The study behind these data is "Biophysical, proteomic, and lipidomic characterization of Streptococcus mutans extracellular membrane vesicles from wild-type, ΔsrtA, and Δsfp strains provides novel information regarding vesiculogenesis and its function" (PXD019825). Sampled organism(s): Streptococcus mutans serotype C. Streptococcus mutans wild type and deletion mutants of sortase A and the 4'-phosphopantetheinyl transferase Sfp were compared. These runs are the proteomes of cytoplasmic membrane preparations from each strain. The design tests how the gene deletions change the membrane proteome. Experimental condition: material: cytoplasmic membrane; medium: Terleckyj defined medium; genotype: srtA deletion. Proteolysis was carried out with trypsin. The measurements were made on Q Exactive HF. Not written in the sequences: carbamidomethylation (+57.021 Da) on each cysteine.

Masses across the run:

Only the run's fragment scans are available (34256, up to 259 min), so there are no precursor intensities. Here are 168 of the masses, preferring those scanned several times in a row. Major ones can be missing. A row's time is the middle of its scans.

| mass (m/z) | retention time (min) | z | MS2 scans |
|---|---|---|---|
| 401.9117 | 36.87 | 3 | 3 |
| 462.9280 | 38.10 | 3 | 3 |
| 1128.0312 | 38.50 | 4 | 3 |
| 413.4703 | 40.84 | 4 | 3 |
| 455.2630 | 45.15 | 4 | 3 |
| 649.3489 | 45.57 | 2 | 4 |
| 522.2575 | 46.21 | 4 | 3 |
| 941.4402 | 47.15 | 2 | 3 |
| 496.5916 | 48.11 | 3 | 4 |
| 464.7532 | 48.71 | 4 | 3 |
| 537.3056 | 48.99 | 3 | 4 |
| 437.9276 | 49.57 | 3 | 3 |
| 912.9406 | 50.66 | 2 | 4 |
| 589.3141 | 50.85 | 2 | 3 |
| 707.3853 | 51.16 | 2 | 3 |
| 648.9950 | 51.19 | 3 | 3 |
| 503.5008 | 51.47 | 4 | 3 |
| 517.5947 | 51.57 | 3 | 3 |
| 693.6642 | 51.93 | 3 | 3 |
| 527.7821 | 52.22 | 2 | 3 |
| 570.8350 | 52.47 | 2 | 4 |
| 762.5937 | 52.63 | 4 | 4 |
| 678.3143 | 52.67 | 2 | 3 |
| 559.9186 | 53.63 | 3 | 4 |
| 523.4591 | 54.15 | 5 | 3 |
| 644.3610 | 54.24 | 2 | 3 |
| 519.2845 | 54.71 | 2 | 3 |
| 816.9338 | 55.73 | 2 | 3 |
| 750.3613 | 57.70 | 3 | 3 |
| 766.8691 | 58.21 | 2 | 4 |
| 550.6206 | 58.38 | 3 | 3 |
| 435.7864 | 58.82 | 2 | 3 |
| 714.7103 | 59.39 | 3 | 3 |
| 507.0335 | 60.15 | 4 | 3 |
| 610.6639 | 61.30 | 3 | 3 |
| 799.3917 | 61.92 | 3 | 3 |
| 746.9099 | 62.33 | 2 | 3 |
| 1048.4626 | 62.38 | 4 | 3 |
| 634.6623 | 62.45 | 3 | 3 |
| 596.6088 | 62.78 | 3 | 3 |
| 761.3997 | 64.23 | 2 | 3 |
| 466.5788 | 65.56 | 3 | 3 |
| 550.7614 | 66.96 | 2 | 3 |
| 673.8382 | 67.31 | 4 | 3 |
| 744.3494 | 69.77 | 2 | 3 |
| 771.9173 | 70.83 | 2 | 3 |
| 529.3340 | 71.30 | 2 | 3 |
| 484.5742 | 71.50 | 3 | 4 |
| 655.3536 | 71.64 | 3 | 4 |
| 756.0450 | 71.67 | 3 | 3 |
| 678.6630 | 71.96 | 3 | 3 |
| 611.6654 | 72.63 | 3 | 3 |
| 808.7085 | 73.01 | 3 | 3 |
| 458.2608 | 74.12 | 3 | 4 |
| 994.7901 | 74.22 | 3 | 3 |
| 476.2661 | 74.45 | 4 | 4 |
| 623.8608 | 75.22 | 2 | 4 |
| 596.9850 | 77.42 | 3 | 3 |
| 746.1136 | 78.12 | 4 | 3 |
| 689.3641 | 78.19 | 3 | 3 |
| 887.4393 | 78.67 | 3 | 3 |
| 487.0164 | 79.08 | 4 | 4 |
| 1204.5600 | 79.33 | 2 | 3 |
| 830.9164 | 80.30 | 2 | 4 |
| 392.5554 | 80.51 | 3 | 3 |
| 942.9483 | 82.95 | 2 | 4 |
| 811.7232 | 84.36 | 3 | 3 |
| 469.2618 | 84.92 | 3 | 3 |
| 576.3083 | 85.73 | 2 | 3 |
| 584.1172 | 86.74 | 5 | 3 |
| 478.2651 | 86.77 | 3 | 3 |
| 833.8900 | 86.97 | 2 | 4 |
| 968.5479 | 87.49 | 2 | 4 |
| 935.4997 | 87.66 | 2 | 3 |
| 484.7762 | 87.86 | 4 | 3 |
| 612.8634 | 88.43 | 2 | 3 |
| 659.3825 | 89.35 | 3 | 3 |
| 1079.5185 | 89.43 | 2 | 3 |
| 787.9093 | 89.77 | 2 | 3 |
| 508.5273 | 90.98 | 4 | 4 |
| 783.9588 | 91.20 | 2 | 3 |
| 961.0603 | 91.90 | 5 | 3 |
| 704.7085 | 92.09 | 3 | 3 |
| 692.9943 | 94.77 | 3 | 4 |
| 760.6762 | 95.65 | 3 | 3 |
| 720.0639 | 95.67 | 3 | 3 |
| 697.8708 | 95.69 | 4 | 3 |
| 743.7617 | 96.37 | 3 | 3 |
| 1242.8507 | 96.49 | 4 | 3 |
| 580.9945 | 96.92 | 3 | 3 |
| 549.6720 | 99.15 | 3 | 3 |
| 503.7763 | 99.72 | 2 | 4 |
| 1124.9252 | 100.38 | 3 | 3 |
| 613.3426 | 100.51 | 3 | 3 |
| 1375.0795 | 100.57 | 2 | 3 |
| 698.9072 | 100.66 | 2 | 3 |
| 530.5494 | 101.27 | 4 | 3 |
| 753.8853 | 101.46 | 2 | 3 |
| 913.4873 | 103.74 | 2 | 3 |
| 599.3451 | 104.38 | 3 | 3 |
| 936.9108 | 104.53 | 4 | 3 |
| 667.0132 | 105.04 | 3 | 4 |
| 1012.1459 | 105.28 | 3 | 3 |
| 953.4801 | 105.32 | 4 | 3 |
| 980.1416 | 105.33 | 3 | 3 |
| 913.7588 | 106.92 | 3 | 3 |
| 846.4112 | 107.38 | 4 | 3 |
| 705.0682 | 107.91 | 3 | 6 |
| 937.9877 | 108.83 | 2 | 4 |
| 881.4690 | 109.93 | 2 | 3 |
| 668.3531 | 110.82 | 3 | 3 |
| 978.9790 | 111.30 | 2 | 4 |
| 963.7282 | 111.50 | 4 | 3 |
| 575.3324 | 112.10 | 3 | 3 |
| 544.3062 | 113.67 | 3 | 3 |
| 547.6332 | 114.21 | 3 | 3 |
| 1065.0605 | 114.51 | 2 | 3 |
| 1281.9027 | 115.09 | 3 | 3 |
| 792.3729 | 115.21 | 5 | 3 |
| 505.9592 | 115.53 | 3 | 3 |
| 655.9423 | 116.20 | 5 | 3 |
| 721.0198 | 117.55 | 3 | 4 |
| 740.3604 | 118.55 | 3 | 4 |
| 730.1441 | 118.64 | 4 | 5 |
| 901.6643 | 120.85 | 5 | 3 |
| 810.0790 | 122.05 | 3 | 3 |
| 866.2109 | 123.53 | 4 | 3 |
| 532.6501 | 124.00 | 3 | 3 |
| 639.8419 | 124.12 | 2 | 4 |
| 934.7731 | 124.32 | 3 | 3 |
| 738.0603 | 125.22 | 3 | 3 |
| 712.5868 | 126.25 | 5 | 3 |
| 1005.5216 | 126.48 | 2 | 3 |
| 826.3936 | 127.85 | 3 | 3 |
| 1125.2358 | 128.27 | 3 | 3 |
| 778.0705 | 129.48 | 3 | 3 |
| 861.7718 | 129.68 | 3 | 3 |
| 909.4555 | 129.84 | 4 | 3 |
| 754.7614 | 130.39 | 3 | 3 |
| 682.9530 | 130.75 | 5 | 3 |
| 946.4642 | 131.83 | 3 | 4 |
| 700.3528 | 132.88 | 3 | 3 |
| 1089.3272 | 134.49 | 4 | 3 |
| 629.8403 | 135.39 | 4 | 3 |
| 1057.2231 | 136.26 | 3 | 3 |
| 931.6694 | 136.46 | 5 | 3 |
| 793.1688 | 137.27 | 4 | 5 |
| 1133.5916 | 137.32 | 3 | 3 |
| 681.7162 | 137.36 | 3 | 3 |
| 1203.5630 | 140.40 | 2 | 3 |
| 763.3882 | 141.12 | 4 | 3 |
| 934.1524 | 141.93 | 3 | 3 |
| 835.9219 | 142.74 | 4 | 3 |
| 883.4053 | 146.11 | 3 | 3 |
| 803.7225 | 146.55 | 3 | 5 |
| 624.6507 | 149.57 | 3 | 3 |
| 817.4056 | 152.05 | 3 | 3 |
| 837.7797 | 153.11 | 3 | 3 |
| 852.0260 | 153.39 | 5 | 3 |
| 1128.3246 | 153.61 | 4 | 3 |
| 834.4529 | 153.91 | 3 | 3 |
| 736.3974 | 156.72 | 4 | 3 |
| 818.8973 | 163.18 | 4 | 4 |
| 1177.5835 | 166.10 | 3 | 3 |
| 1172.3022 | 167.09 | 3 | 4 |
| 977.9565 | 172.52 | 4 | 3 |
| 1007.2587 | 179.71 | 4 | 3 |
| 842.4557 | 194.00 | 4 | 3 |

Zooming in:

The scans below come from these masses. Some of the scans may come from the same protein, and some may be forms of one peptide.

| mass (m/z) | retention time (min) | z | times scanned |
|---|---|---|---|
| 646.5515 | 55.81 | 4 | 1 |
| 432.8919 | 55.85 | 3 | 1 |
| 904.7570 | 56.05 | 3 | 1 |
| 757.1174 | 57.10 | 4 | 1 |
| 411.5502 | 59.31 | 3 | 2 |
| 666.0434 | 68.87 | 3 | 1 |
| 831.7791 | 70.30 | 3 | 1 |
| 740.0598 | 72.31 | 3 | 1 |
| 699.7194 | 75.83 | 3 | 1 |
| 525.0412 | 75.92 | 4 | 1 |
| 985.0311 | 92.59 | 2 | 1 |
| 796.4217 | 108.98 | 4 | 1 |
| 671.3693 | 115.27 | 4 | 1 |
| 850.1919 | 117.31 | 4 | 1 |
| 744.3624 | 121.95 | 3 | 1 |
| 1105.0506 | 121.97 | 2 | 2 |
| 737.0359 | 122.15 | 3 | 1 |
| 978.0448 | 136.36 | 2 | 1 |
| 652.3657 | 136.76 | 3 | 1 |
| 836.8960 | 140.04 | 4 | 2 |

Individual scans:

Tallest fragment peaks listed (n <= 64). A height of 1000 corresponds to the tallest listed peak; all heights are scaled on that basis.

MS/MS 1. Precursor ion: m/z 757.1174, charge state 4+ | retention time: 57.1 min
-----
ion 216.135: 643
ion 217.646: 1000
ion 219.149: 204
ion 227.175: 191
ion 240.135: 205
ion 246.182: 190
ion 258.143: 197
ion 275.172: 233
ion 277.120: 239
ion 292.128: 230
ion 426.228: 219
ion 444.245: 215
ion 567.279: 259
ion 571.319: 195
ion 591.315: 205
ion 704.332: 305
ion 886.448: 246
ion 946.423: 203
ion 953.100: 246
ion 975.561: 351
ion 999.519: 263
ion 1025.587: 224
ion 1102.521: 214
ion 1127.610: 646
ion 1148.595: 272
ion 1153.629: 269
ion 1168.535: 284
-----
Leading candidate: VSKEFVYQAIQHSDQYGVNQHYEKQ - 0.90
From: pyridoxal kinase (thiD, Q8DWH0)
Peaks accounted for: 275.17 (y2 +KQ), 567.28 (y4 +YE), 704.33 (y5 +H), 946.42 (y7 +NQ), 1102.52 (y9 +GV), 1168.54 (y19 2+), 444.25 (b4), 591.32 (b5 +F), 258.14 (y2-NH3), 426.23 (b4-H2O), 1148.60 (b10-NH3)

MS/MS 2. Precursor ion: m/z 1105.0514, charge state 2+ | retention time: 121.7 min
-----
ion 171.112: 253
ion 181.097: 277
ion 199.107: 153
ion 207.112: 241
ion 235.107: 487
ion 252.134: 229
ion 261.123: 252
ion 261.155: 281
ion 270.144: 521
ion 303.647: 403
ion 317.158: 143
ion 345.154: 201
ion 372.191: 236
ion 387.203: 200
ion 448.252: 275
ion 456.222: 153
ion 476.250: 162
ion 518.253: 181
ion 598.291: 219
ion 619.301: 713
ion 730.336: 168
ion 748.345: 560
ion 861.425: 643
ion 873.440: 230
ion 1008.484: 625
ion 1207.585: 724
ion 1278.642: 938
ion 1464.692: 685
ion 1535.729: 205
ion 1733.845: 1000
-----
Leading candidate: SFLGAPTAWAAQFIETEQNK - 0.99
From: DUF1129 domain-containing protein (IGS65_009185, A0AAX1K249)
Peaks accounted for: 261.16 (y2 +NK), 518.25 (y4 +EQ), 619.30 (y5 +T), 748.35 (y6 +E), 861.43 (y7 +I), 1008.48 (y8 +F), 1207.59 (y10 +AQ), 1278.64 (y11 +A), 1464.69 (y12 +W), 1535.73 (y13 +A), 1733.85 (y15 +PT), 235.11 (b2 +SF), 476.25 (b5 +LGA), 372.19 (y3-NH3), 730.34 (y6-H2O), 387.20 (b4-H2O), 207.11 (a2), 448.25 (a5), 171.11 (internal LG), 181.10 (internal PT-H2O), 199.11 (internal PT), 252.13 (internal APT-H2O), 270.14 (internal APT), 456.22 (internal PTAW), 598.29 (internal PTAWAA)

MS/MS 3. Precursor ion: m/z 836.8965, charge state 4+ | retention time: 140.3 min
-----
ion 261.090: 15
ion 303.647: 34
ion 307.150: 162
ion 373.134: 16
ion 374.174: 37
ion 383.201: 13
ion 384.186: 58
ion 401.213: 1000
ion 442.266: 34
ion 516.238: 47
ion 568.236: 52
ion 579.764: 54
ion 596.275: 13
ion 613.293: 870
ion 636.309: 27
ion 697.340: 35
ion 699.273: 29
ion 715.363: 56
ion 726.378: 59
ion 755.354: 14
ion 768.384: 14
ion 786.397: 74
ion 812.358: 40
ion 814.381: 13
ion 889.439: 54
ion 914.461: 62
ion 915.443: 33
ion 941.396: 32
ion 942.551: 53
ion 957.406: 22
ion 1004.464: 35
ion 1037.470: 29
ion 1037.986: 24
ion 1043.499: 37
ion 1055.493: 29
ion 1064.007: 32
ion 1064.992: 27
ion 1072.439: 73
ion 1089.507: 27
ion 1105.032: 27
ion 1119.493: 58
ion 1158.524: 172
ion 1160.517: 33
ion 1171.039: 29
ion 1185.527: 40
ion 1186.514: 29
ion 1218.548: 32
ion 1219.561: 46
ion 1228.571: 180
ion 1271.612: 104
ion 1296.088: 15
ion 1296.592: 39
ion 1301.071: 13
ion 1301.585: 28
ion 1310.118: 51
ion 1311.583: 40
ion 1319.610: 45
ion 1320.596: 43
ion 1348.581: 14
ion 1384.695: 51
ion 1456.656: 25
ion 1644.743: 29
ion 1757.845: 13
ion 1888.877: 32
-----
Leading candidate: EARSQSRLTTLDYAEQ(deam)IFDDFMELHGDR - 0.30; alternatively EARSQSRLTTLDYAEQIFDDFMELHGDR isolated at M+1 - 0.05; alternatively none of these - 0.65
From: Acetyl-coenzyme A carboxylase carboxyl transferase subunit alpha (accA, A0AAX1K2C5), if the peptide is right
Peaks accounted for (best match): 1004.46 (y8), 1119.49 (y9 +D), 812.36 (y13 2+), 1158.52 (y19 2+), 1171.04 (b20 2+), 1310.12 (b22 2+ +FM), 1105.03 (b19-NH3 2+), 1301.59 (b22-NH3 2+)

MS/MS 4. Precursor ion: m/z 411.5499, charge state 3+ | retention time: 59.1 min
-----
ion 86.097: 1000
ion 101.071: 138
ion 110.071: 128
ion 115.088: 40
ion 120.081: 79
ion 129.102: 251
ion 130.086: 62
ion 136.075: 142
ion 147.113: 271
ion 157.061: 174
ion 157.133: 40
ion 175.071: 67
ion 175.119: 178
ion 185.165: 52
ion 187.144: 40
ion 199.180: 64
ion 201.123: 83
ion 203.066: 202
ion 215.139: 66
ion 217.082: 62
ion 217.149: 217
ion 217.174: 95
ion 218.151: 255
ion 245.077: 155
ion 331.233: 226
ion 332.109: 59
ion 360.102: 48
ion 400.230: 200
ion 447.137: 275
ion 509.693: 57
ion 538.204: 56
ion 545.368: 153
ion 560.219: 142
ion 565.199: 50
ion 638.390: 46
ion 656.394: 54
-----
Leading candidate: SDEDIQTILAK - 0.99
From: DUF1129 domain-containing protein (IGS65_009185, A0AAX1K249)
Peaks accounted for: 147.11 (y1 +K), 218.15 (y2 +A), 331.23 (y3 +L), 545.37 (y5 +TI), 203.07 (b2 +SD), 332.11 (b3 +E), 447.14 (b4 +D), 560.22 (b5 +I), 129.10 (y1-H2O), 130.09 (y1-NH3), 201.12 (y2-NH3), 656.39 (y6-NH3), 175.07 (a2), 187.14 (internal TI-CO), 215.14 (internal TI), 217.08 (internal DE-CO), 245.08 (internal DE), 360.10 (internal DED), 86.10 (immonium L/I), 101.07 (immonium Q)

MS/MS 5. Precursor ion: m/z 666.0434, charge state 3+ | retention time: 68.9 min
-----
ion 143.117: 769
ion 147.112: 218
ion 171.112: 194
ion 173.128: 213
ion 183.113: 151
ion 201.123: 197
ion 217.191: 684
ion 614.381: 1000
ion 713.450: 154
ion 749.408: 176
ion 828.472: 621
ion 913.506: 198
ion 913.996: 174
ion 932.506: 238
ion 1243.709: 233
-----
Leading candidate: AVFGHQLSSLKDVPLSGIK - 0.90
From: pyridoxal kinase (thiD, Q8DWH0)
Peaks accounted for: 147.11 (y1 +K), 614.38 (y6), 713.45 (y7 +V), 828.47 (y8 +D), 1243.71 (y12), 913.51 (y17 2+), 171.11 (b2 +AV), 143.12 (a2), 173.13 (internal LS-CO), 183.11 (internal LS-H2O), 201.12 (internal LS)

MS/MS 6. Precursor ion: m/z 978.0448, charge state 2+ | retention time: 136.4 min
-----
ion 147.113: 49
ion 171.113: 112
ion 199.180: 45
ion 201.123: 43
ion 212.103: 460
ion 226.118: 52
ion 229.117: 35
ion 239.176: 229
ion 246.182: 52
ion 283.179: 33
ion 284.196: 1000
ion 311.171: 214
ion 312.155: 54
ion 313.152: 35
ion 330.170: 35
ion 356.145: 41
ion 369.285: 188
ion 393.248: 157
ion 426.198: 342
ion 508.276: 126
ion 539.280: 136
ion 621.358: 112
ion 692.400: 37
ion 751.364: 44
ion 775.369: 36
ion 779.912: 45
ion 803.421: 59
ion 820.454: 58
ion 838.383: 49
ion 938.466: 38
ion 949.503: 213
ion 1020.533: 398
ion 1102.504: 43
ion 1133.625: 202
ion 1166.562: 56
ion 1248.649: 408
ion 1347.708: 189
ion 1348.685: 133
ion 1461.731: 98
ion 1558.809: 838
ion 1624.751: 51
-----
Leading candidate: LGLLPNVDIAEQALDFVK - 0.99
From: pyridoxal kinase (thiD, Q8DWH0)
Peaks accounted for: 147.11 (y1 +K), 246.18 (y2 +V), 393.25 (y3 +F), 508.28 (y4 +D), 621.36 (y5 +L), 692.40 (y6 +A), 820.45 (y7 +Q), 949.50 (y8 +E), 1020.53 (y9 +A), 1133.63 (y10 +I), 1248.65 (y11 +D), 1347.71 (y12 +V), 1461.73 (y13 +N), 1558.81 (y14 +P), 779.91 (y14 2+), 171.11 (b2 +LG), 284.20 (b3 +L), 803.42 (y7-NH3), 201.12 (internal DI-CO), 212.10 (internal PN), 229.12 (internal DI), 311.17 (internal PNV), 426.20 (internal PNVD), 539.28 (internal PNVDI)

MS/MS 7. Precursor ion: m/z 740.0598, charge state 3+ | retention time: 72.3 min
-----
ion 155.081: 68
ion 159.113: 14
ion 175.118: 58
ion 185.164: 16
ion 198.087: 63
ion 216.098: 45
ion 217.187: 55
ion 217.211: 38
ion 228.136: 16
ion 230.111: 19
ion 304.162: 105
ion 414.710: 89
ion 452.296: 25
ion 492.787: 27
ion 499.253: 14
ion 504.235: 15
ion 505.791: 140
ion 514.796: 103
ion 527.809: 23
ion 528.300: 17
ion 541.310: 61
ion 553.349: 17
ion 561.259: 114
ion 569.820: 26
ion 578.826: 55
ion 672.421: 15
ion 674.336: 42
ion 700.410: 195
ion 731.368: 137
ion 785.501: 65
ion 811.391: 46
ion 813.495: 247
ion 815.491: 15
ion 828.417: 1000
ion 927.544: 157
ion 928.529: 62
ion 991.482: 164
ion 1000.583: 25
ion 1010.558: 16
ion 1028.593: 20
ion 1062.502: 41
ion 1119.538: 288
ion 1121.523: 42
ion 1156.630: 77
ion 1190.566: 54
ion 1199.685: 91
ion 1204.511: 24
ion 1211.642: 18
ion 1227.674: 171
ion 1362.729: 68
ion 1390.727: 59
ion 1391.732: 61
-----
Leading candidate: RPVVTFINTAGAYPGIGAEER - 0.99
From: Acetyl-coenzyme A carboxylase carboxyl transferase subunit alpha (accA, A0AAX1K2C5)
Peaks accounted for: 175.12 (y1 +R), 304.16 (y2 +E), 504.24 (y4 +AE), 561.26 (y5 +G), 674.34 (y6 +I), 731.37 (y7 +G), 828.42 (y8 +P), 414.71 (y8 2+), 991.48 (y9 +Y), 1062.50 (y10 +A), 1119.54 (y11 +G), 1190.57 (y12 +A), 452.30 (b4), 553.35 (b5 +T), 700.41 (b6 +F), 813.50 (b7 +I), 927.54 (b8 +N), 1028.59 (b9 +T), 514.80 (b9 2+), 1156.63 (b11 +AG), 578.83 (b11 2+), 1227.67 (b12 +A), 1390.73 (b13 +Y), 811.39 (y8-NH3), 1010.56 (b9-H2O), 505.79 (b9-H2O 2+), 541.31 (b10-H2O 2+), 569.82 (b11-H2O 2+), 785.50 (a7), 1000.58 (a9), 1199.69 (a12), 155.08 (internal PG), 198.09 (internal NT-H2O), 216.10 (internal NT), 228.14 (internal IN), 230.11 (internal TAG), 1391.73 (b13 M+1)

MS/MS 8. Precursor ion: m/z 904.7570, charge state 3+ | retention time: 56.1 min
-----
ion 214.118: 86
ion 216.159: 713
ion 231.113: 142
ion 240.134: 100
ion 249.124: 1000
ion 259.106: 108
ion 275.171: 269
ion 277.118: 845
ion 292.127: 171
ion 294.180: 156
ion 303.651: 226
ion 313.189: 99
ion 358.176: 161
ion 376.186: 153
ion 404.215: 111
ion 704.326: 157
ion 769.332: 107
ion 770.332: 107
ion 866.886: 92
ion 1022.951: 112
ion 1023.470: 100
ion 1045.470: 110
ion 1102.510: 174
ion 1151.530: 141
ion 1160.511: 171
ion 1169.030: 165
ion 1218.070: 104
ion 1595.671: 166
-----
Leading candidate: EFVYQAIQHSDQYGVNQHYEKQ isolated at M+1 - 0.75; alternatively EFVYQAIQ(deam)HSDQYGVNQHYEKQ - 0.10; alternatively none of these - 0.15
From: pyridoxal kinase (thiD, Q8DWH0)
Peaks accounted for (best match): 275.17 (y2 +KQ), 404.22 (y3 +E), 866.89 (y14 2+), 1218.07 (y20 2+), 277.12 (b2 +EF), 376.19 (b3 +V), 259.11 (b2-H2O), 358.18 (b3-H2O), 249.12 (a2), 214.12 (internal VN), 292.13 (internal YQ), 313.19 (internal QAI)

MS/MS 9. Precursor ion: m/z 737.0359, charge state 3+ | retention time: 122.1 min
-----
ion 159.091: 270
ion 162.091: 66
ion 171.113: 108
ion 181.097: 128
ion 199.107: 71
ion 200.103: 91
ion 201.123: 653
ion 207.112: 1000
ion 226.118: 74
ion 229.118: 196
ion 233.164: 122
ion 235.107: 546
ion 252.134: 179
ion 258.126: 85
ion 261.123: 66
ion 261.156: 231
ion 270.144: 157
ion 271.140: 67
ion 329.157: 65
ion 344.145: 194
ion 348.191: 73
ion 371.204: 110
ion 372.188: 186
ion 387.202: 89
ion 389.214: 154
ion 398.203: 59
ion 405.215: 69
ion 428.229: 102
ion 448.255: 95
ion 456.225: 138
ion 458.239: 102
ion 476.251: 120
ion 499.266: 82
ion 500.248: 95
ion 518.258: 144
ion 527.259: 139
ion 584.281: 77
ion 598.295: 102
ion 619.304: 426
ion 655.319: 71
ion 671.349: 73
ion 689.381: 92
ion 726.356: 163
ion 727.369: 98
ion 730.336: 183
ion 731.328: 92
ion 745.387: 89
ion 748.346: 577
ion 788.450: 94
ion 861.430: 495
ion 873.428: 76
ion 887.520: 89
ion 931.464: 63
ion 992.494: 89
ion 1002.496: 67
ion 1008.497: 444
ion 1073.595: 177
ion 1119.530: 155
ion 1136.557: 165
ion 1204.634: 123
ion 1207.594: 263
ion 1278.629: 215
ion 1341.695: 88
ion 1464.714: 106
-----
Same neutral mass as scan 2, at another charge and at about the same time. Recurring here: scan 2's y4, y5, y6, y7, y8, y10, y11 and y12.
Leading candidate: SFLGAPTAWAAQFIETEQNK - 0.99
From: DUF1129 domain-containing protein (IGS65_009185, A0AAX1K249)
Peaks accounted for: 261.16 (y2 +NK), 389.21 (y3 +Q), 518.26 (y4 +E), 619.30 (y5 +T), 748.35 (y6 +E), 861.43 (y7 +I), 1008.50 (y8 +F), 1136.56 (y9 +Q), 1207.59 (y10 +A), 1278.63 (y11 +A), 1464.71 (y12 +W), 235.11 (b2 +SF), 348.19 (b3 +L), 405.22 (b4 +G), 476.25 (b5 +A), 745.39 (b8 +PTA), 931.46 (b9 +W), 1002.50 (b10 +A), 371.20 (y3-H2O), 372.19 (y3-NH3), 500.25 (y4-H2O), 730.34 (y6-H2O), 1119.53 (y9-NH3), 387.20 (b4-H2O), 458.24 (b5-H2O), 207.11 (a2), 448.26 (a5), 171.11 (internal LG), 181.10 (internal PT-H2O), 199.11 (internal PT), 200.10 (internal AQ), 226.12 (internal GAP), 252.13 (internal APT-H2O), 258.13 (internal AW), 270.14 (internal APT), 271.14 (internal AAQ), 456.23 (internal PTAW), 527.26 (internal PTAWA), 598.30 (internal PTAWAA), 159.09 (immonium W)
Likely also present: DLDIENGIHMWVVSDNLLK, charge 3, m/z 737.71; its peaks: 229.12 (b2), 344.15 (b3), 689.38 (y6), 788.45 (y7), 887.52 (y8), 1073.60 (y9), 1204.63 (y10), 1341.70 (y11)

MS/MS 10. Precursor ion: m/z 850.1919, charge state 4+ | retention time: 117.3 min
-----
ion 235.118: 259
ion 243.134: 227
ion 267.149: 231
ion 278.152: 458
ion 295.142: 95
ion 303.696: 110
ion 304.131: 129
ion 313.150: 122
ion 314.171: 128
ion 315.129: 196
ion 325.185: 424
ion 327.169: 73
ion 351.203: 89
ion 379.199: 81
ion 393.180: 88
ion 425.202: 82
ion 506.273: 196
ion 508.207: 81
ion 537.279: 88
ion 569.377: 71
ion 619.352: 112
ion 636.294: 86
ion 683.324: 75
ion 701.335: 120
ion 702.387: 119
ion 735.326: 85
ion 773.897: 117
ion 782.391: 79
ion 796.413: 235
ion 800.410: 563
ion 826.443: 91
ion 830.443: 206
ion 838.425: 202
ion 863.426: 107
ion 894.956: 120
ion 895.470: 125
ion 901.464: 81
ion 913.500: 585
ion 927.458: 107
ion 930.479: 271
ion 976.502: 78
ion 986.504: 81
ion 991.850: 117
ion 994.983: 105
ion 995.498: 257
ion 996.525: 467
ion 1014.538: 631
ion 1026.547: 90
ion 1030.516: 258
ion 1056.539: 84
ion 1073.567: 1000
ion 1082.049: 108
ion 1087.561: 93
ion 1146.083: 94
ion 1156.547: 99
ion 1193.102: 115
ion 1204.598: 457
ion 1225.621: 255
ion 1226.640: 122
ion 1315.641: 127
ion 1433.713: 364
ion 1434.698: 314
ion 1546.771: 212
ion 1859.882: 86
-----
Leading candidate: FFPHTAVITPNLAEAELLTQMPIKNLDDMK - 0.99
From: pyridoxal kinase (thiD, Q8DWH0)
Peaks accounted for: 278.15 (y2 +MK), 393.18 (y3 +D), 508.21 (y4 +D), 735.33 (y6 +NL), 863.43 (y7 +K), 976.50 (y8 +I), 1073.57 (y9 +P), 537.28 (y9 2+), 1204.60 (y10 +M), 1433.71 (y12 +TQ), 1546.77 (y13 +L), 773.90 (y13 2+), 830.44 (y14 2+ +L), 894.96 (y15 2+ +E), 930.48 (y16 2+ +A), 994.98 (y17 2+ +E), 1030.52 (y18 2+ +A), 295.14 (b2 +FF), 701.34 (b6), 800.41 (b7 +V), 913.50 (b8 +I), 1014.54 (b9 +T), 1225.62 (b11 +PN), 1056.54 (y9-NH3), 1315.64 (y11-NH3), 986.50 (y17-NH3 2+), 683.32 (b6-H2O), 782.39 (b7-H2O), 895.47 (b8-H2O), 996.53 (b9-H2O), 796.41 (b15-H2O 2+), 267.15 (a2), 235.12 (internal PH), 243.13 (internal EL), 313.15 (internal TPN), 314.17 (internal LAE), 325.19 (internal PNL), 506.27 (internal PHTAV), 619.35 (internal PHTAVI)

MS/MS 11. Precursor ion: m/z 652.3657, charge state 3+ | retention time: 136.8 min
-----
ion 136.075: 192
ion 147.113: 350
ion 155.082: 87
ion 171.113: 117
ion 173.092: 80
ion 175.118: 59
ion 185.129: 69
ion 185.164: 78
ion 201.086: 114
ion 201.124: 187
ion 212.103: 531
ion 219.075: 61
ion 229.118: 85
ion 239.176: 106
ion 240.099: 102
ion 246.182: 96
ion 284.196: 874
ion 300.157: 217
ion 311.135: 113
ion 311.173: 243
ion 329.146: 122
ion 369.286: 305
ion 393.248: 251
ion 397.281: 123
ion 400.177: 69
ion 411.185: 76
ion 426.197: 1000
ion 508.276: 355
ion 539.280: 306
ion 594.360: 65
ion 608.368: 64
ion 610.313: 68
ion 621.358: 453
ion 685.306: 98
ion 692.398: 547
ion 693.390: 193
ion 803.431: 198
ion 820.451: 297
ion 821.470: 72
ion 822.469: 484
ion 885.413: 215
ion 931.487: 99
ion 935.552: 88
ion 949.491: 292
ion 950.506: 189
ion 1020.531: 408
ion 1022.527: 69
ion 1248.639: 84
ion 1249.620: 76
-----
The same neutral mass as scan 6, in a different charge state and at about the same time. Shared peaks include that scan's y3, y4, y5, y6, y7, y8, y9 and y11.
Leading candidate: LGLLPNVDIAEQALDFVK - 0.99
From: pyridoxal kinase (thiD, Q8DWH0)
Peaks accounted for: 147.11 (y1 +K), 246.18 (y2 +V), 393.25 (y3 +F), 508.28 (y4 +D), 621.36 (y5 +L), 692.40 (y6 +A), 820.45 (y7 +Q), 949.49 (y8 +E), 1020.53 (y9 +A), 1248.64 (y11 +DI), 171.11 (b2 +LG), 284.20 (b3 +L), 397.28 (b4 +L), 608.37 (b6 +PN), 822.47 (b8 +VD), 935.55 (b9 +I), 803.43 (y7-NH3), 931.49 (y8-H2O), 369.29 (a4), 173.09 (internal AE-CO), 185.13 (internal IA), 201.09 (internal AE), 201.12 (internal DI-CO), 212.10 (internal PN), 229.12 (internal DI), 300.16 (internal DIA), 311.17 (internal PNV), 329.15 (internal NVD), 426.20 (internal PNVD), 539.28 (internal PNVDI), 610.31 (internal PNVDIA)

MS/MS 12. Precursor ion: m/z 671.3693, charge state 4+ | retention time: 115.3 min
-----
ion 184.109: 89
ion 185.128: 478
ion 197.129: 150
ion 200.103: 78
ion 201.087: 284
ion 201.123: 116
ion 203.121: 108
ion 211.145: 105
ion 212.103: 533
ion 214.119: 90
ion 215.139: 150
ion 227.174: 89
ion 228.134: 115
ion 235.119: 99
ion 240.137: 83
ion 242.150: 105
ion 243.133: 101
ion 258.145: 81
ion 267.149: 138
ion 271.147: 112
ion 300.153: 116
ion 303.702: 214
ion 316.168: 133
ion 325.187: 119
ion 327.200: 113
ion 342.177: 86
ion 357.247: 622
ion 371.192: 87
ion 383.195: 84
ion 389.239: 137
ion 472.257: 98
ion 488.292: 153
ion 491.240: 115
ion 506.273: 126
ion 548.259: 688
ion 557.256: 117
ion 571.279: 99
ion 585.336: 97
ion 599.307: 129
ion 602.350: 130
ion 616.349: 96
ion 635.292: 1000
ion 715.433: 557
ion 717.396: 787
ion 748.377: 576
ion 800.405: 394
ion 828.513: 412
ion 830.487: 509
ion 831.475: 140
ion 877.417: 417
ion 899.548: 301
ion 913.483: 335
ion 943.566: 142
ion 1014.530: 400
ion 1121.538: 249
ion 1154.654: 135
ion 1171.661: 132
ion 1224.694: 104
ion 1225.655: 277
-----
Leading candidate: FFPHTAVITPNLAEAELLTQMPIK isolated at M+1 - 0.90
From: pyridoxal kinase (thiD, Q8DWH0)
Peaks accounted for: 357.25 (y3 +PIK), 488.29 (y4 +M), 616.35 (y5 +Q), 717.40 (y6 +T), 830.49 (y7 +L), 943.57 (y8 +L), 800.41 (b7), 913.48 (b8 +I), 1014.53 (b9 +T), 1225.66 (b11 +PN), 267.15 (a2), 325.19 (internal PNL), 506.27 (internal PHTAV)

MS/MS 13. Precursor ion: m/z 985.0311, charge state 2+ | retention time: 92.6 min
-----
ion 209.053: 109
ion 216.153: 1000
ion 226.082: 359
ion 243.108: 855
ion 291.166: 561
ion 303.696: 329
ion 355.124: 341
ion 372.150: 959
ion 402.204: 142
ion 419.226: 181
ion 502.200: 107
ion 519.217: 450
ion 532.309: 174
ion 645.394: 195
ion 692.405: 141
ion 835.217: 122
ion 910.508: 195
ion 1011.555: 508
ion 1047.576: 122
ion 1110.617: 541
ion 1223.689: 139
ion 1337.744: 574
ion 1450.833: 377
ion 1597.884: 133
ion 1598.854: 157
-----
Leading candidate: NQEFINIVTHQLLQSGK - 0.99
From: DUF1129 domain-containing protein (IGS65_009185, A0AAX1K249)
Peaks accounted for: 291.17 (y3 +SGK), 419.23 (y4 +Q), 532.31 (y5 +L), 645.39 (y6 +L), 910.51 (y8 +HQ), 1011.56 (y9 +T), 1110.62 (y10 +V), 1223.69 (y11 +I), 1337.74 (y12 +N), 1450.83 (y13 +I), 1597.88 (y14 +F), 243.11 (b2 +NQ), 372.15 (b3 +E), 519.22 (b4 +F), 402.20 (y4-NH3), 226.08 (b2-NH3), 355.12 (b3-NH3), 502.20 (b4-NH3)

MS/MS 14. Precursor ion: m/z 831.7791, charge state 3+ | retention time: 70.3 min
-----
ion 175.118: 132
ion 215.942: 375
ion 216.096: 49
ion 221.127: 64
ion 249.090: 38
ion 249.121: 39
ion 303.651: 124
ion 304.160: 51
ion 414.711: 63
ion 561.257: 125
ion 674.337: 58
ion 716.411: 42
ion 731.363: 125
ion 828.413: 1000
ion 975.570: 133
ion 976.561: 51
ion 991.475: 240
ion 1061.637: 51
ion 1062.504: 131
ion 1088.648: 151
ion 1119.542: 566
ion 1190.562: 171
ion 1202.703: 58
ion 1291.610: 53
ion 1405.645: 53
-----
Relative to scan 7, the neutral mass is about 275.16 Da heavier. Recurring here: scan 7's y6, y7, y8, y8 2+, y9, y10, y11 and y12. Moved by the same mass, divided by the ion's charge: scan 7's b6 to 975.57 (b8 here), b7 to 1088.65 (b9 here), b8 to 1202.70 (b10 here), b11 2+ to 716.41 (b13 2+ here).
Leading candidate: FKRPVVTFINTAGAYPGIGAEER - 0.99
From: Acetyl-coenzyme A carboxylase carboxyl transferase subunit alpha (accA, A0AAX1K2C5)
Peaks accounted for: 175.12 (y1 +R), 304.16 (y2 +E), 561.26 (y5 +GAE), 674.34 (y6 +I), 731.36 (y7 +G), 828.41 (y8 +P), 414.71 (y8 2+), 991.48 (y9 +Y), 1062.50 (y10 +A), 1119.54 (y11 +G), 1190.56 (y12 +A), 1291.61 (y13 +T), 1405.65 (y14 +N), 975.57 (b8), 1088.65 (b9 +I), 1202.70 (b10 +N), 716.41 (b13 2+ +TAG), 216.10 (internal NT), 221.13 (internal TF-CO), 249.12 (internal TF)

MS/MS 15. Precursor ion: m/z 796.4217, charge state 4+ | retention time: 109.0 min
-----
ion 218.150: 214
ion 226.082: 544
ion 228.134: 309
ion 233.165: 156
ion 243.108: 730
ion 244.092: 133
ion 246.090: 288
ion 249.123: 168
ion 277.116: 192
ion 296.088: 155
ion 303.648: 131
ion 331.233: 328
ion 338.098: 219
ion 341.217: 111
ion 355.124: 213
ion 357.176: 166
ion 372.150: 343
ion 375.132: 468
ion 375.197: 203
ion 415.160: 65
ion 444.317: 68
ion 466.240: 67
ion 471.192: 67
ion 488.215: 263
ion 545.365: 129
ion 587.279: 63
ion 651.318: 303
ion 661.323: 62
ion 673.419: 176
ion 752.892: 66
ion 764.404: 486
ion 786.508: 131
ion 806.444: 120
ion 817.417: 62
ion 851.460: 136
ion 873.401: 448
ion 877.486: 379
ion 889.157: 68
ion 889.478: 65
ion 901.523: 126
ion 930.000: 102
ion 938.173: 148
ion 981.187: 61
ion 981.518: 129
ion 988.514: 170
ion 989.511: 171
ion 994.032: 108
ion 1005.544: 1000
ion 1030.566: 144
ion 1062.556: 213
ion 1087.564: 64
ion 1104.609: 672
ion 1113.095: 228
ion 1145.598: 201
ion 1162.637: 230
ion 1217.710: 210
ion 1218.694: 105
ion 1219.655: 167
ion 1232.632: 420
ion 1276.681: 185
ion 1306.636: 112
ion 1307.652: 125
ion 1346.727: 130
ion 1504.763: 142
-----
Compared with scan 13, the neutral mass is about 1213.61 Da heavier. The peaks in common include scan 13's b2 and b3. Moved by the same mass: that scan's y3 to 1504.76 (y14 here).
Leading candidate: NQEFINIVTHQLLQSGKSDEDIQTILAK - 0.99
From: DUF1129 domain-containing protein (IGS65_009185, A0AAX1K249)
Peaks accounted for: 218.15 (y2 +AK), 331.23 (y3 +L), 444.32 (y4 +I), 545.37 (y5 +T), 673.42 (y6 +Q), 786.51 (y7 +I), 901.52 (y8 +D), 1030.57 (y9 +E), 1145.60 (y10 +D), 1232.63 (y11 +S), 1504.76 (y14 +SGK), 752.89 (y14 2+), 930.00 (y17 2+ +LLQ), 994.03 (y18 2+ +Q), 1062.56 (y19 2+ +H), 1113.10 (y20 2+ +T), 1162.64 (y21 2+ +V), 243.11 (b2 +NQ), 372.15 (b3 +E), 226.08 (b2-NH3), 355.12 (b3-NH3), 1306.64 (b11-H2O), 1307.65 (b11-NH3), 341.22 (internal INI), 357.18 (internal DIQ), 466.24 (internal VTHQ)
Likely also present: MNELVQLLNQYAR, charge 2, m/z 796.42; its peaks: 246.09 (b2), 375.13 (b3), 488.22 (b4), 587.28 (b5), 651.32 (y5), 764.40 (y6), 877.49 (y7), 1005.54 (y8), 1104.61 (y9)

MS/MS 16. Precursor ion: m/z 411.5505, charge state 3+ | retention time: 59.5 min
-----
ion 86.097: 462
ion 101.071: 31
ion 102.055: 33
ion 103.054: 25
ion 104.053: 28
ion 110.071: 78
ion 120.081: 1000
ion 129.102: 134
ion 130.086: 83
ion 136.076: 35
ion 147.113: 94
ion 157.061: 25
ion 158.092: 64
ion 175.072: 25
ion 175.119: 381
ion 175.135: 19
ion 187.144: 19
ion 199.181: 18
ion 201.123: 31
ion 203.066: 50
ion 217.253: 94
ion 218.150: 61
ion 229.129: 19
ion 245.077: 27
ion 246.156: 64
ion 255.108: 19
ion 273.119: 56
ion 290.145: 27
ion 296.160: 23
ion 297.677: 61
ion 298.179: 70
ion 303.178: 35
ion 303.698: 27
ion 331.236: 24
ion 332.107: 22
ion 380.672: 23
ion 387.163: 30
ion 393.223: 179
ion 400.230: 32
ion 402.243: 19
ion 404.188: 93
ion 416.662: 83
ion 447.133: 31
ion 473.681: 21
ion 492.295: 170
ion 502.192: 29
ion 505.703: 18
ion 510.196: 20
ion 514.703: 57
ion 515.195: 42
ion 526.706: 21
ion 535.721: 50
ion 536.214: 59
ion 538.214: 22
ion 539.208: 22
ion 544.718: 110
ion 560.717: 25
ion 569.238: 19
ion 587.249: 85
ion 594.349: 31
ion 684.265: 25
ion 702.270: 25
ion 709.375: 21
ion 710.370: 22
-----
Same precursor as scan 4 and at about the same time. The peaks in common include that scan's b2, b3, b4, y1, y2 and y3.
Leading candidate: SDEDIQTILAK - 0.99
From: DUF1129 domain-containing protein (IGS65_009185, A0AAX1K249)
Peaks accounted for: 147.11 (y1 +K), 218.15 (y2 +A), 331.24 (y3 +L), 203.07 (b2 +SD), 332.11 (b3 +E), 447.13 (b4 +D), 129.10 (y1-H2O), 130.09 (y1-NH3), 201.12 (y2-NH3), 175.07 (a2), 86.10 (immonium L/I), 101.07 (immonium Q), 102.06 (immonium E)

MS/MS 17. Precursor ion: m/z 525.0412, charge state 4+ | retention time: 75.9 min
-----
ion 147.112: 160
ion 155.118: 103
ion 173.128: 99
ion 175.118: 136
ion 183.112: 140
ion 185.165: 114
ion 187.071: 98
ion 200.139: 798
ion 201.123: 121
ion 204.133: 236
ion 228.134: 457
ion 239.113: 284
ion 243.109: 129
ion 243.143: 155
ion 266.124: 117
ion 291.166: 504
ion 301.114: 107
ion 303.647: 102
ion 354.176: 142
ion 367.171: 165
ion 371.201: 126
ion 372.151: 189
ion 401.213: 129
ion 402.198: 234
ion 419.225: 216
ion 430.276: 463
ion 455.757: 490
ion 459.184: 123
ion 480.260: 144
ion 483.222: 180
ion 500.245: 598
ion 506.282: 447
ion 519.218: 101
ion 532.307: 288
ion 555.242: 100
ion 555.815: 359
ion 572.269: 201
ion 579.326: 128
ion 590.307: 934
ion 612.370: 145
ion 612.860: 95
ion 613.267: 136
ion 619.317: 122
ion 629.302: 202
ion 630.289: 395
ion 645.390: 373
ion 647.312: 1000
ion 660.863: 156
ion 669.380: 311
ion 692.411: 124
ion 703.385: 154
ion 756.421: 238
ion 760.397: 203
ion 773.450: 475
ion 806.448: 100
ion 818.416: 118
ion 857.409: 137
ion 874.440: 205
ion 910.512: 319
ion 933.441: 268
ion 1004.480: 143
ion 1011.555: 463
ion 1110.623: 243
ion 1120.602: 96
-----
Against scan 13, this peptide measures about 128.09 Da heavier. Shared peaks include scan 13's y3, y4, y5, y6, y8, y9 and y10. Shifted by that mass: scan 13's b2 to 371.20 (b3 here), b3 to 500.25 (b4 here), b4 to 647.31 (b5 here).
Leading candidate: KNQEFINIVTHQLLQSGK - 0.99
From: DUF1129 domain-containing protein (IGS65_009185, A0AAX1K249)
Peaks accounted for: 147.11 (y1 +K), 204.13 (y2 +G), 291.17 (y3 +S), 419.23 (y4 +Q), 532.31 (y5 +L), 645.39 (y6 +L), 773.45 (y7 +Q), 910.51 (y8 +H), 455.76 (y8 2+), 1011.56 (y9 +T), 506.28 (y9 2+), 1110.62 (y10 +V), 555.82 (y10 2+), 669.38 (y12 2+ +NI), 243.14 (b2 +KN), 371.20 (b3 +Q), 500.25 (b4 +E), 647.31 (b5 +F), 760.40 (b6 +I), 874.44 (b7 +N), 401.21 (y4-H2O), 402.20 (y4-NH3), 756.42 (y7-NH3), 660.86 (y12-NH3 2+), 354.18 (b3-NH3), 483.22 (b4-NH3), 629.30 (b5-H2O), 630.29 (b5-NH3), 857.41 (b7-NH3), 619.32 (a5), 173.13 (internal VT-CO), 183.11 (internal VT-H2O), 200.14 (internal IN-CO), 201.12 (internal VT), 228.13 (internal IN), 239.11 (internal TH), 243.11 (internal NQ), 266.12 (internal HQ), 367.17 (internal THQ), 372.15 (internal NQE), 519.22 (internal NQEF)
Likely also present: SADANIADDICGVVR, charge 3, m/z 525.92; its peaks: 175.12 (y1), 430.28 (y4), 459.18 (b5), 572.27 (b6), 590.31 (y5), 703.39 (y6), 818.42 (y7), 933.44 (y8), 1004.48 (y9)

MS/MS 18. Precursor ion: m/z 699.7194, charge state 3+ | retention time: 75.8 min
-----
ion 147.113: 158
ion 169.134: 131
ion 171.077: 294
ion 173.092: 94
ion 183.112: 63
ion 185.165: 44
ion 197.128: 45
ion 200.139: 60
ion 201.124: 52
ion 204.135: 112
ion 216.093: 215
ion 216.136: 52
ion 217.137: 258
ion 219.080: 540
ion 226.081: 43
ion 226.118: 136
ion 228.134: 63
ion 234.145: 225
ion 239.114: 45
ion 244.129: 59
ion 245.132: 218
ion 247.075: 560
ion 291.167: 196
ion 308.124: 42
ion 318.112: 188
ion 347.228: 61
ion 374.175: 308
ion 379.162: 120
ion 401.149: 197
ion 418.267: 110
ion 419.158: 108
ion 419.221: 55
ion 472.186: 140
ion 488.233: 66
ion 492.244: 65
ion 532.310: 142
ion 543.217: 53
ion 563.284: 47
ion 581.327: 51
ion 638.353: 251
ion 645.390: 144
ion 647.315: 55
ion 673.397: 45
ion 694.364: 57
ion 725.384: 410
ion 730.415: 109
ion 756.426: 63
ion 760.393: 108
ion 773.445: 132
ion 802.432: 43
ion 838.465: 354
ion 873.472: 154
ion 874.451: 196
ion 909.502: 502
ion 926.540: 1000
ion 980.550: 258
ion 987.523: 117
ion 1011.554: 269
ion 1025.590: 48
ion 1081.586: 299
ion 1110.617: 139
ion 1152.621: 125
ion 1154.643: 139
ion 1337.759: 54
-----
Same neutral mass as scan 17, at another charge and at about the same time. Recurring here: scan 17's y2, y3, y4, y5, y6, y7, y9 and y10.
Leading candidate: KNQEFINIVTHQLLQSGK - 0.99
From: DUF1129 domain-containing protein (IGS65_009185, A0AAX1K249)
Peaks accounted for: 147.11 (y1 +K), 204.14 (y2 +G), 291.17 (y3 +S), 419.22 (y4 +Q), 532.31 (y5 +L), 645.39 (y6 +L), 773.45 (y7 +Q), 1011.55 (y9 +TH), 1110.62 (y10 +V), 1337.76 (y12 +NI), 647.32 (b5), 760.39 (b6 +I), 874.45 (b7 +N), 987.52 (b8 +I), 756.43 (y7-NH3), 226.12 (b2-NH3)

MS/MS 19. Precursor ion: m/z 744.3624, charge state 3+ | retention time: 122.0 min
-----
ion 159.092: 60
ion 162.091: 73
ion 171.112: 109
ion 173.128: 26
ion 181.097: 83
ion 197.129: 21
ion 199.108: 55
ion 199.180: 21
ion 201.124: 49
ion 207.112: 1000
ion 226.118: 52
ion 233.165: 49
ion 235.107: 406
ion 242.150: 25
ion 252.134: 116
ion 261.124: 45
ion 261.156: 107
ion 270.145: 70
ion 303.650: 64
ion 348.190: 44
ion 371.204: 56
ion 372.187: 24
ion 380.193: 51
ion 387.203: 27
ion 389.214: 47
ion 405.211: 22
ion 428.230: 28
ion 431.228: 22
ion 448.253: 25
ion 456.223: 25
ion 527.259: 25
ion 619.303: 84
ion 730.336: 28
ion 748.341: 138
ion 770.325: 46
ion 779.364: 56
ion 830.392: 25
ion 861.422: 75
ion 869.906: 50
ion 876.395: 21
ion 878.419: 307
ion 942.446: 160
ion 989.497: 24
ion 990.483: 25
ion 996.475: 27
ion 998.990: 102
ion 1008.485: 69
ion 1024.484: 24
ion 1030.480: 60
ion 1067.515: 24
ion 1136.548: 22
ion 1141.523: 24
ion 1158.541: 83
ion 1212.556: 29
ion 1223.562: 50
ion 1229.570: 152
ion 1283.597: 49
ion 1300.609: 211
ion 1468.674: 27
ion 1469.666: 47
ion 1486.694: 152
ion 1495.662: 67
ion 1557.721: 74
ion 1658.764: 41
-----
Leading candidate: unknown

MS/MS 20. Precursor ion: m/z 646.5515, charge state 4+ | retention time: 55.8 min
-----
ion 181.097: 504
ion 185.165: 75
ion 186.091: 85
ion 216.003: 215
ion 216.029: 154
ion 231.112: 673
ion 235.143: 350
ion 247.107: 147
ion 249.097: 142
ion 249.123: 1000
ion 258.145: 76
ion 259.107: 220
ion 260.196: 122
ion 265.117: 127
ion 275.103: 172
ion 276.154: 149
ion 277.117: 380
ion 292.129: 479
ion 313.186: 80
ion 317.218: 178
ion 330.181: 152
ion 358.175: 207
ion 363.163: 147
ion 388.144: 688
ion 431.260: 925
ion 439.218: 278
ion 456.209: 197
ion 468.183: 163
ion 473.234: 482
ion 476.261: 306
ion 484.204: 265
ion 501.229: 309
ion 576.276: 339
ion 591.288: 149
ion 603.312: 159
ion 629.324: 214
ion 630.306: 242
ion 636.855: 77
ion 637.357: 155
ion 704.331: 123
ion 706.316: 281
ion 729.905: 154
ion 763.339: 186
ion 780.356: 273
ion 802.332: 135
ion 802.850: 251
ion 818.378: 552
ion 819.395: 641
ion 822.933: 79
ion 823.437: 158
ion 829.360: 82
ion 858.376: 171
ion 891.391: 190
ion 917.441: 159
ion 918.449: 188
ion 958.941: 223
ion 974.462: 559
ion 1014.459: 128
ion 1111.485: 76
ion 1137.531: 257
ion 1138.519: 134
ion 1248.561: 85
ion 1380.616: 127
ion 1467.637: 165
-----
Leading candidate: EFVYQAIQHSDQYGVNQHYEK - 0.99
From: pyridoxal kinase (thiD, Q8DWH0)
Peaks accounted for: 276.15 (y2 +EK), 439.22 (y3 +Y), 576.28 (y4 +H), 704.33 (y5 +Q), 818.38 (y6 +N), 917.44 (y7 +V), 974.46 (y8 +G), 1137.53 (y9 +Y), 1380.62 (y11 +DQ), 1467.64 (y12 +S), 802.85 (y13 2+ +H), 958.94 (y16 2+ +AIQ), 277.12 (b2 +EF), 258.15 (y2-H2O), 1248.56 (y10-NH3), 858.38 (y14-NH3 2+), 1014.46 (y17-NH3 2+), 259.11 (b2-H2O), 358.18 (b3-H2O), 249.12 (a2), 313.19 (internal QAI), 363.16 (internal YQA), 468.18 (internal QHSD)

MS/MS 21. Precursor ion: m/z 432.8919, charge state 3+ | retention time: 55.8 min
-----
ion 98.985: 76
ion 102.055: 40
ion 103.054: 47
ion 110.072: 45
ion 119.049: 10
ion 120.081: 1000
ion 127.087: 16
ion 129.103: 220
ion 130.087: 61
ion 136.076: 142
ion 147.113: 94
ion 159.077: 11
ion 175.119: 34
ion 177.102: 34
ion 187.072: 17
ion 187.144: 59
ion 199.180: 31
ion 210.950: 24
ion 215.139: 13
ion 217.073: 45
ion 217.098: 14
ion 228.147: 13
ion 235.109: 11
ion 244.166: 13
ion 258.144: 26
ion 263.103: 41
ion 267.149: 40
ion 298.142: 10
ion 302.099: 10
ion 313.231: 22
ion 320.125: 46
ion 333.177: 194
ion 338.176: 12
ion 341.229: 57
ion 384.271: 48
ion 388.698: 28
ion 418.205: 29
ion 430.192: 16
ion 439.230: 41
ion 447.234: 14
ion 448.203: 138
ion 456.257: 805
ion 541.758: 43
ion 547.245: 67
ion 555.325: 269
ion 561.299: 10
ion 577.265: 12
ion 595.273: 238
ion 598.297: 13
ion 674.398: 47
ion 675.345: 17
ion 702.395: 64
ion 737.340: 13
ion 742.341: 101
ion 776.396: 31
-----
Leading candidate: RAIDVFFDGEK - 0.99
From: pyridoxal kinase (thiD, Q8DWH0)
Peaks accounted for: 147.11 (y1 +K), 333.18 (y3 +GE), 448.20 (y4 +D), 595.27 (y5 +F), 298.14 (y5 2+), 742.34 (y6 +F), 228.15 (b2 +RA), 341.23 (b3 +I), 456.26 (b4 +D), 555.33 (b5 +V), 702.40 (b6 +F), 129.10 (y1-H2O), 130.09 (y1-NH3), 258.14 (y2-H2O), 430.19 (y4-H2O), 577.27 (y5-H2O), 439.23 (b4-NH3), 313.23 (a3), 674.40 (a6), 159.08 (internal GE-CO), 187.07 (internal GE), 235.11 (internal FD-CO), 263.10 (internal FD), 302.10 (internal DGE), 320.13 (internal FDG), 102.06 (immonium E), 120.08 (immonium F)
Likely also present: FKGEVYILTKEEGGR, charge 4, m/z 432.23; its peaks: 175.12 (y1), 418.21 (y4), 547.25 (y5), 561.30 (b5), 675.35 (y6), 776.40 (y7)

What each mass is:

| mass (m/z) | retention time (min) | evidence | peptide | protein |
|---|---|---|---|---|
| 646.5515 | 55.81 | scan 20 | EFVYQAIQHSDQYGVNQHYEK | thiD |
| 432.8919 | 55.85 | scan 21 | RAIDVFFDGEK | thiD |
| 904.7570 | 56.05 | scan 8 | EFVYQAIQHSDQYGVNQHYEKQ isolated at M+1 (uncertain) | thiD |
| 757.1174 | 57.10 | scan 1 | VSKEFVYQAIQHSDQYGVNQHYEKQ | thiD |
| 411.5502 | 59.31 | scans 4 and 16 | SDEDIQTILAK | DUF1129 domain-containing protein (A0AAX1K249) |
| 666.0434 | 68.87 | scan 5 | AVFGHQLSSLKDVPLSGIK | thiD |
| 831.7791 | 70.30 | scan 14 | FKRPVVTFINTAGAYPGIGAEER | accA |
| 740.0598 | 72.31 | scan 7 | RPVVTFINTAGAYPGIGAEER | accA |
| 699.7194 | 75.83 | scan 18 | KNQEFINIVTHQLLQSGK | DUF1129 domain-containing protein (A0AAX1K249) |
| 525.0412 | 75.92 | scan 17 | KNQEFINIVTHQLLQSGK | DUF1129 domain-containing protein (A0AAX1K249) |
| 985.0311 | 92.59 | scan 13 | NQEFINIVTHQLLQSGK | DUF1129 domain-containing protein (A0AAX1K249) |
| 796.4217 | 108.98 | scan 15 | NQEFINIVTHQLLQSGKSDEDIQTILAK | DUF1129 domain-containing protein (A0AAX1K249) |
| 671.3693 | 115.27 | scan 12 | FFPHTAVITPNLAEAELLTQMPIK isolated at M+1 | thiD |
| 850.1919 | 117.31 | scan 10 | FFPHTAVITPNLAEAELLTQMPIKNLDDMK | thiD |
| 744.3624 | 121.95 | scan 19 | not assigned | - |
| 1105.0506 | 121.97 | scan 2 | SFLGAPTAWAAQFIETEQNK | DUF1129 domain-containing protein (A0AAX1K249) |
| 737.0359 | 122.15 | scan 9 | SFLGAPTAWAAQFIETEQNK | DUF1129 domain-containing protein (A0AAX1K249) |
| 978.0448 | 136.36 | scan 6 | LGLLPNVDIAEQALDFVK | thiD |
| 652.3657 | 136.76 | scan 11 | LGLLPNVDIAEQALDFVK | thiD |
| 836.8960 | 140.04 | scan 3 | EARSQSRLTTLDYAEQ(deam)IFDDFMELHGDR (only a guess) | accA, if the peptide is right |

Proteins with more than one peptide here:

- Scans 1, 5, 6, 8, 10, 11, 12, 20 and 21: 8 peptides of pyridoxal kinase (thiD, Q8DWH0). These scans cover residues 57-93, 126-155, 181-191 and 231-255 of its 255 residues.
- Scans 2, 4, 9, 13, 15, 16, 17 and 18: 5 peptides of DUF1129 domain-containing protein (IGS65_009185, A0AAX1K249). These scans cover residues 9-37 and 54-73 of its 220 residues.
- Scans 7 and 14: 2 peptides of Acetyl-coenzyme A carboxylase carboxyl transferase subunit alpha (accA, A0AAX1K2C5). These scans cover residues 97-119 of its 256 residues. Scan 3 may belong here too.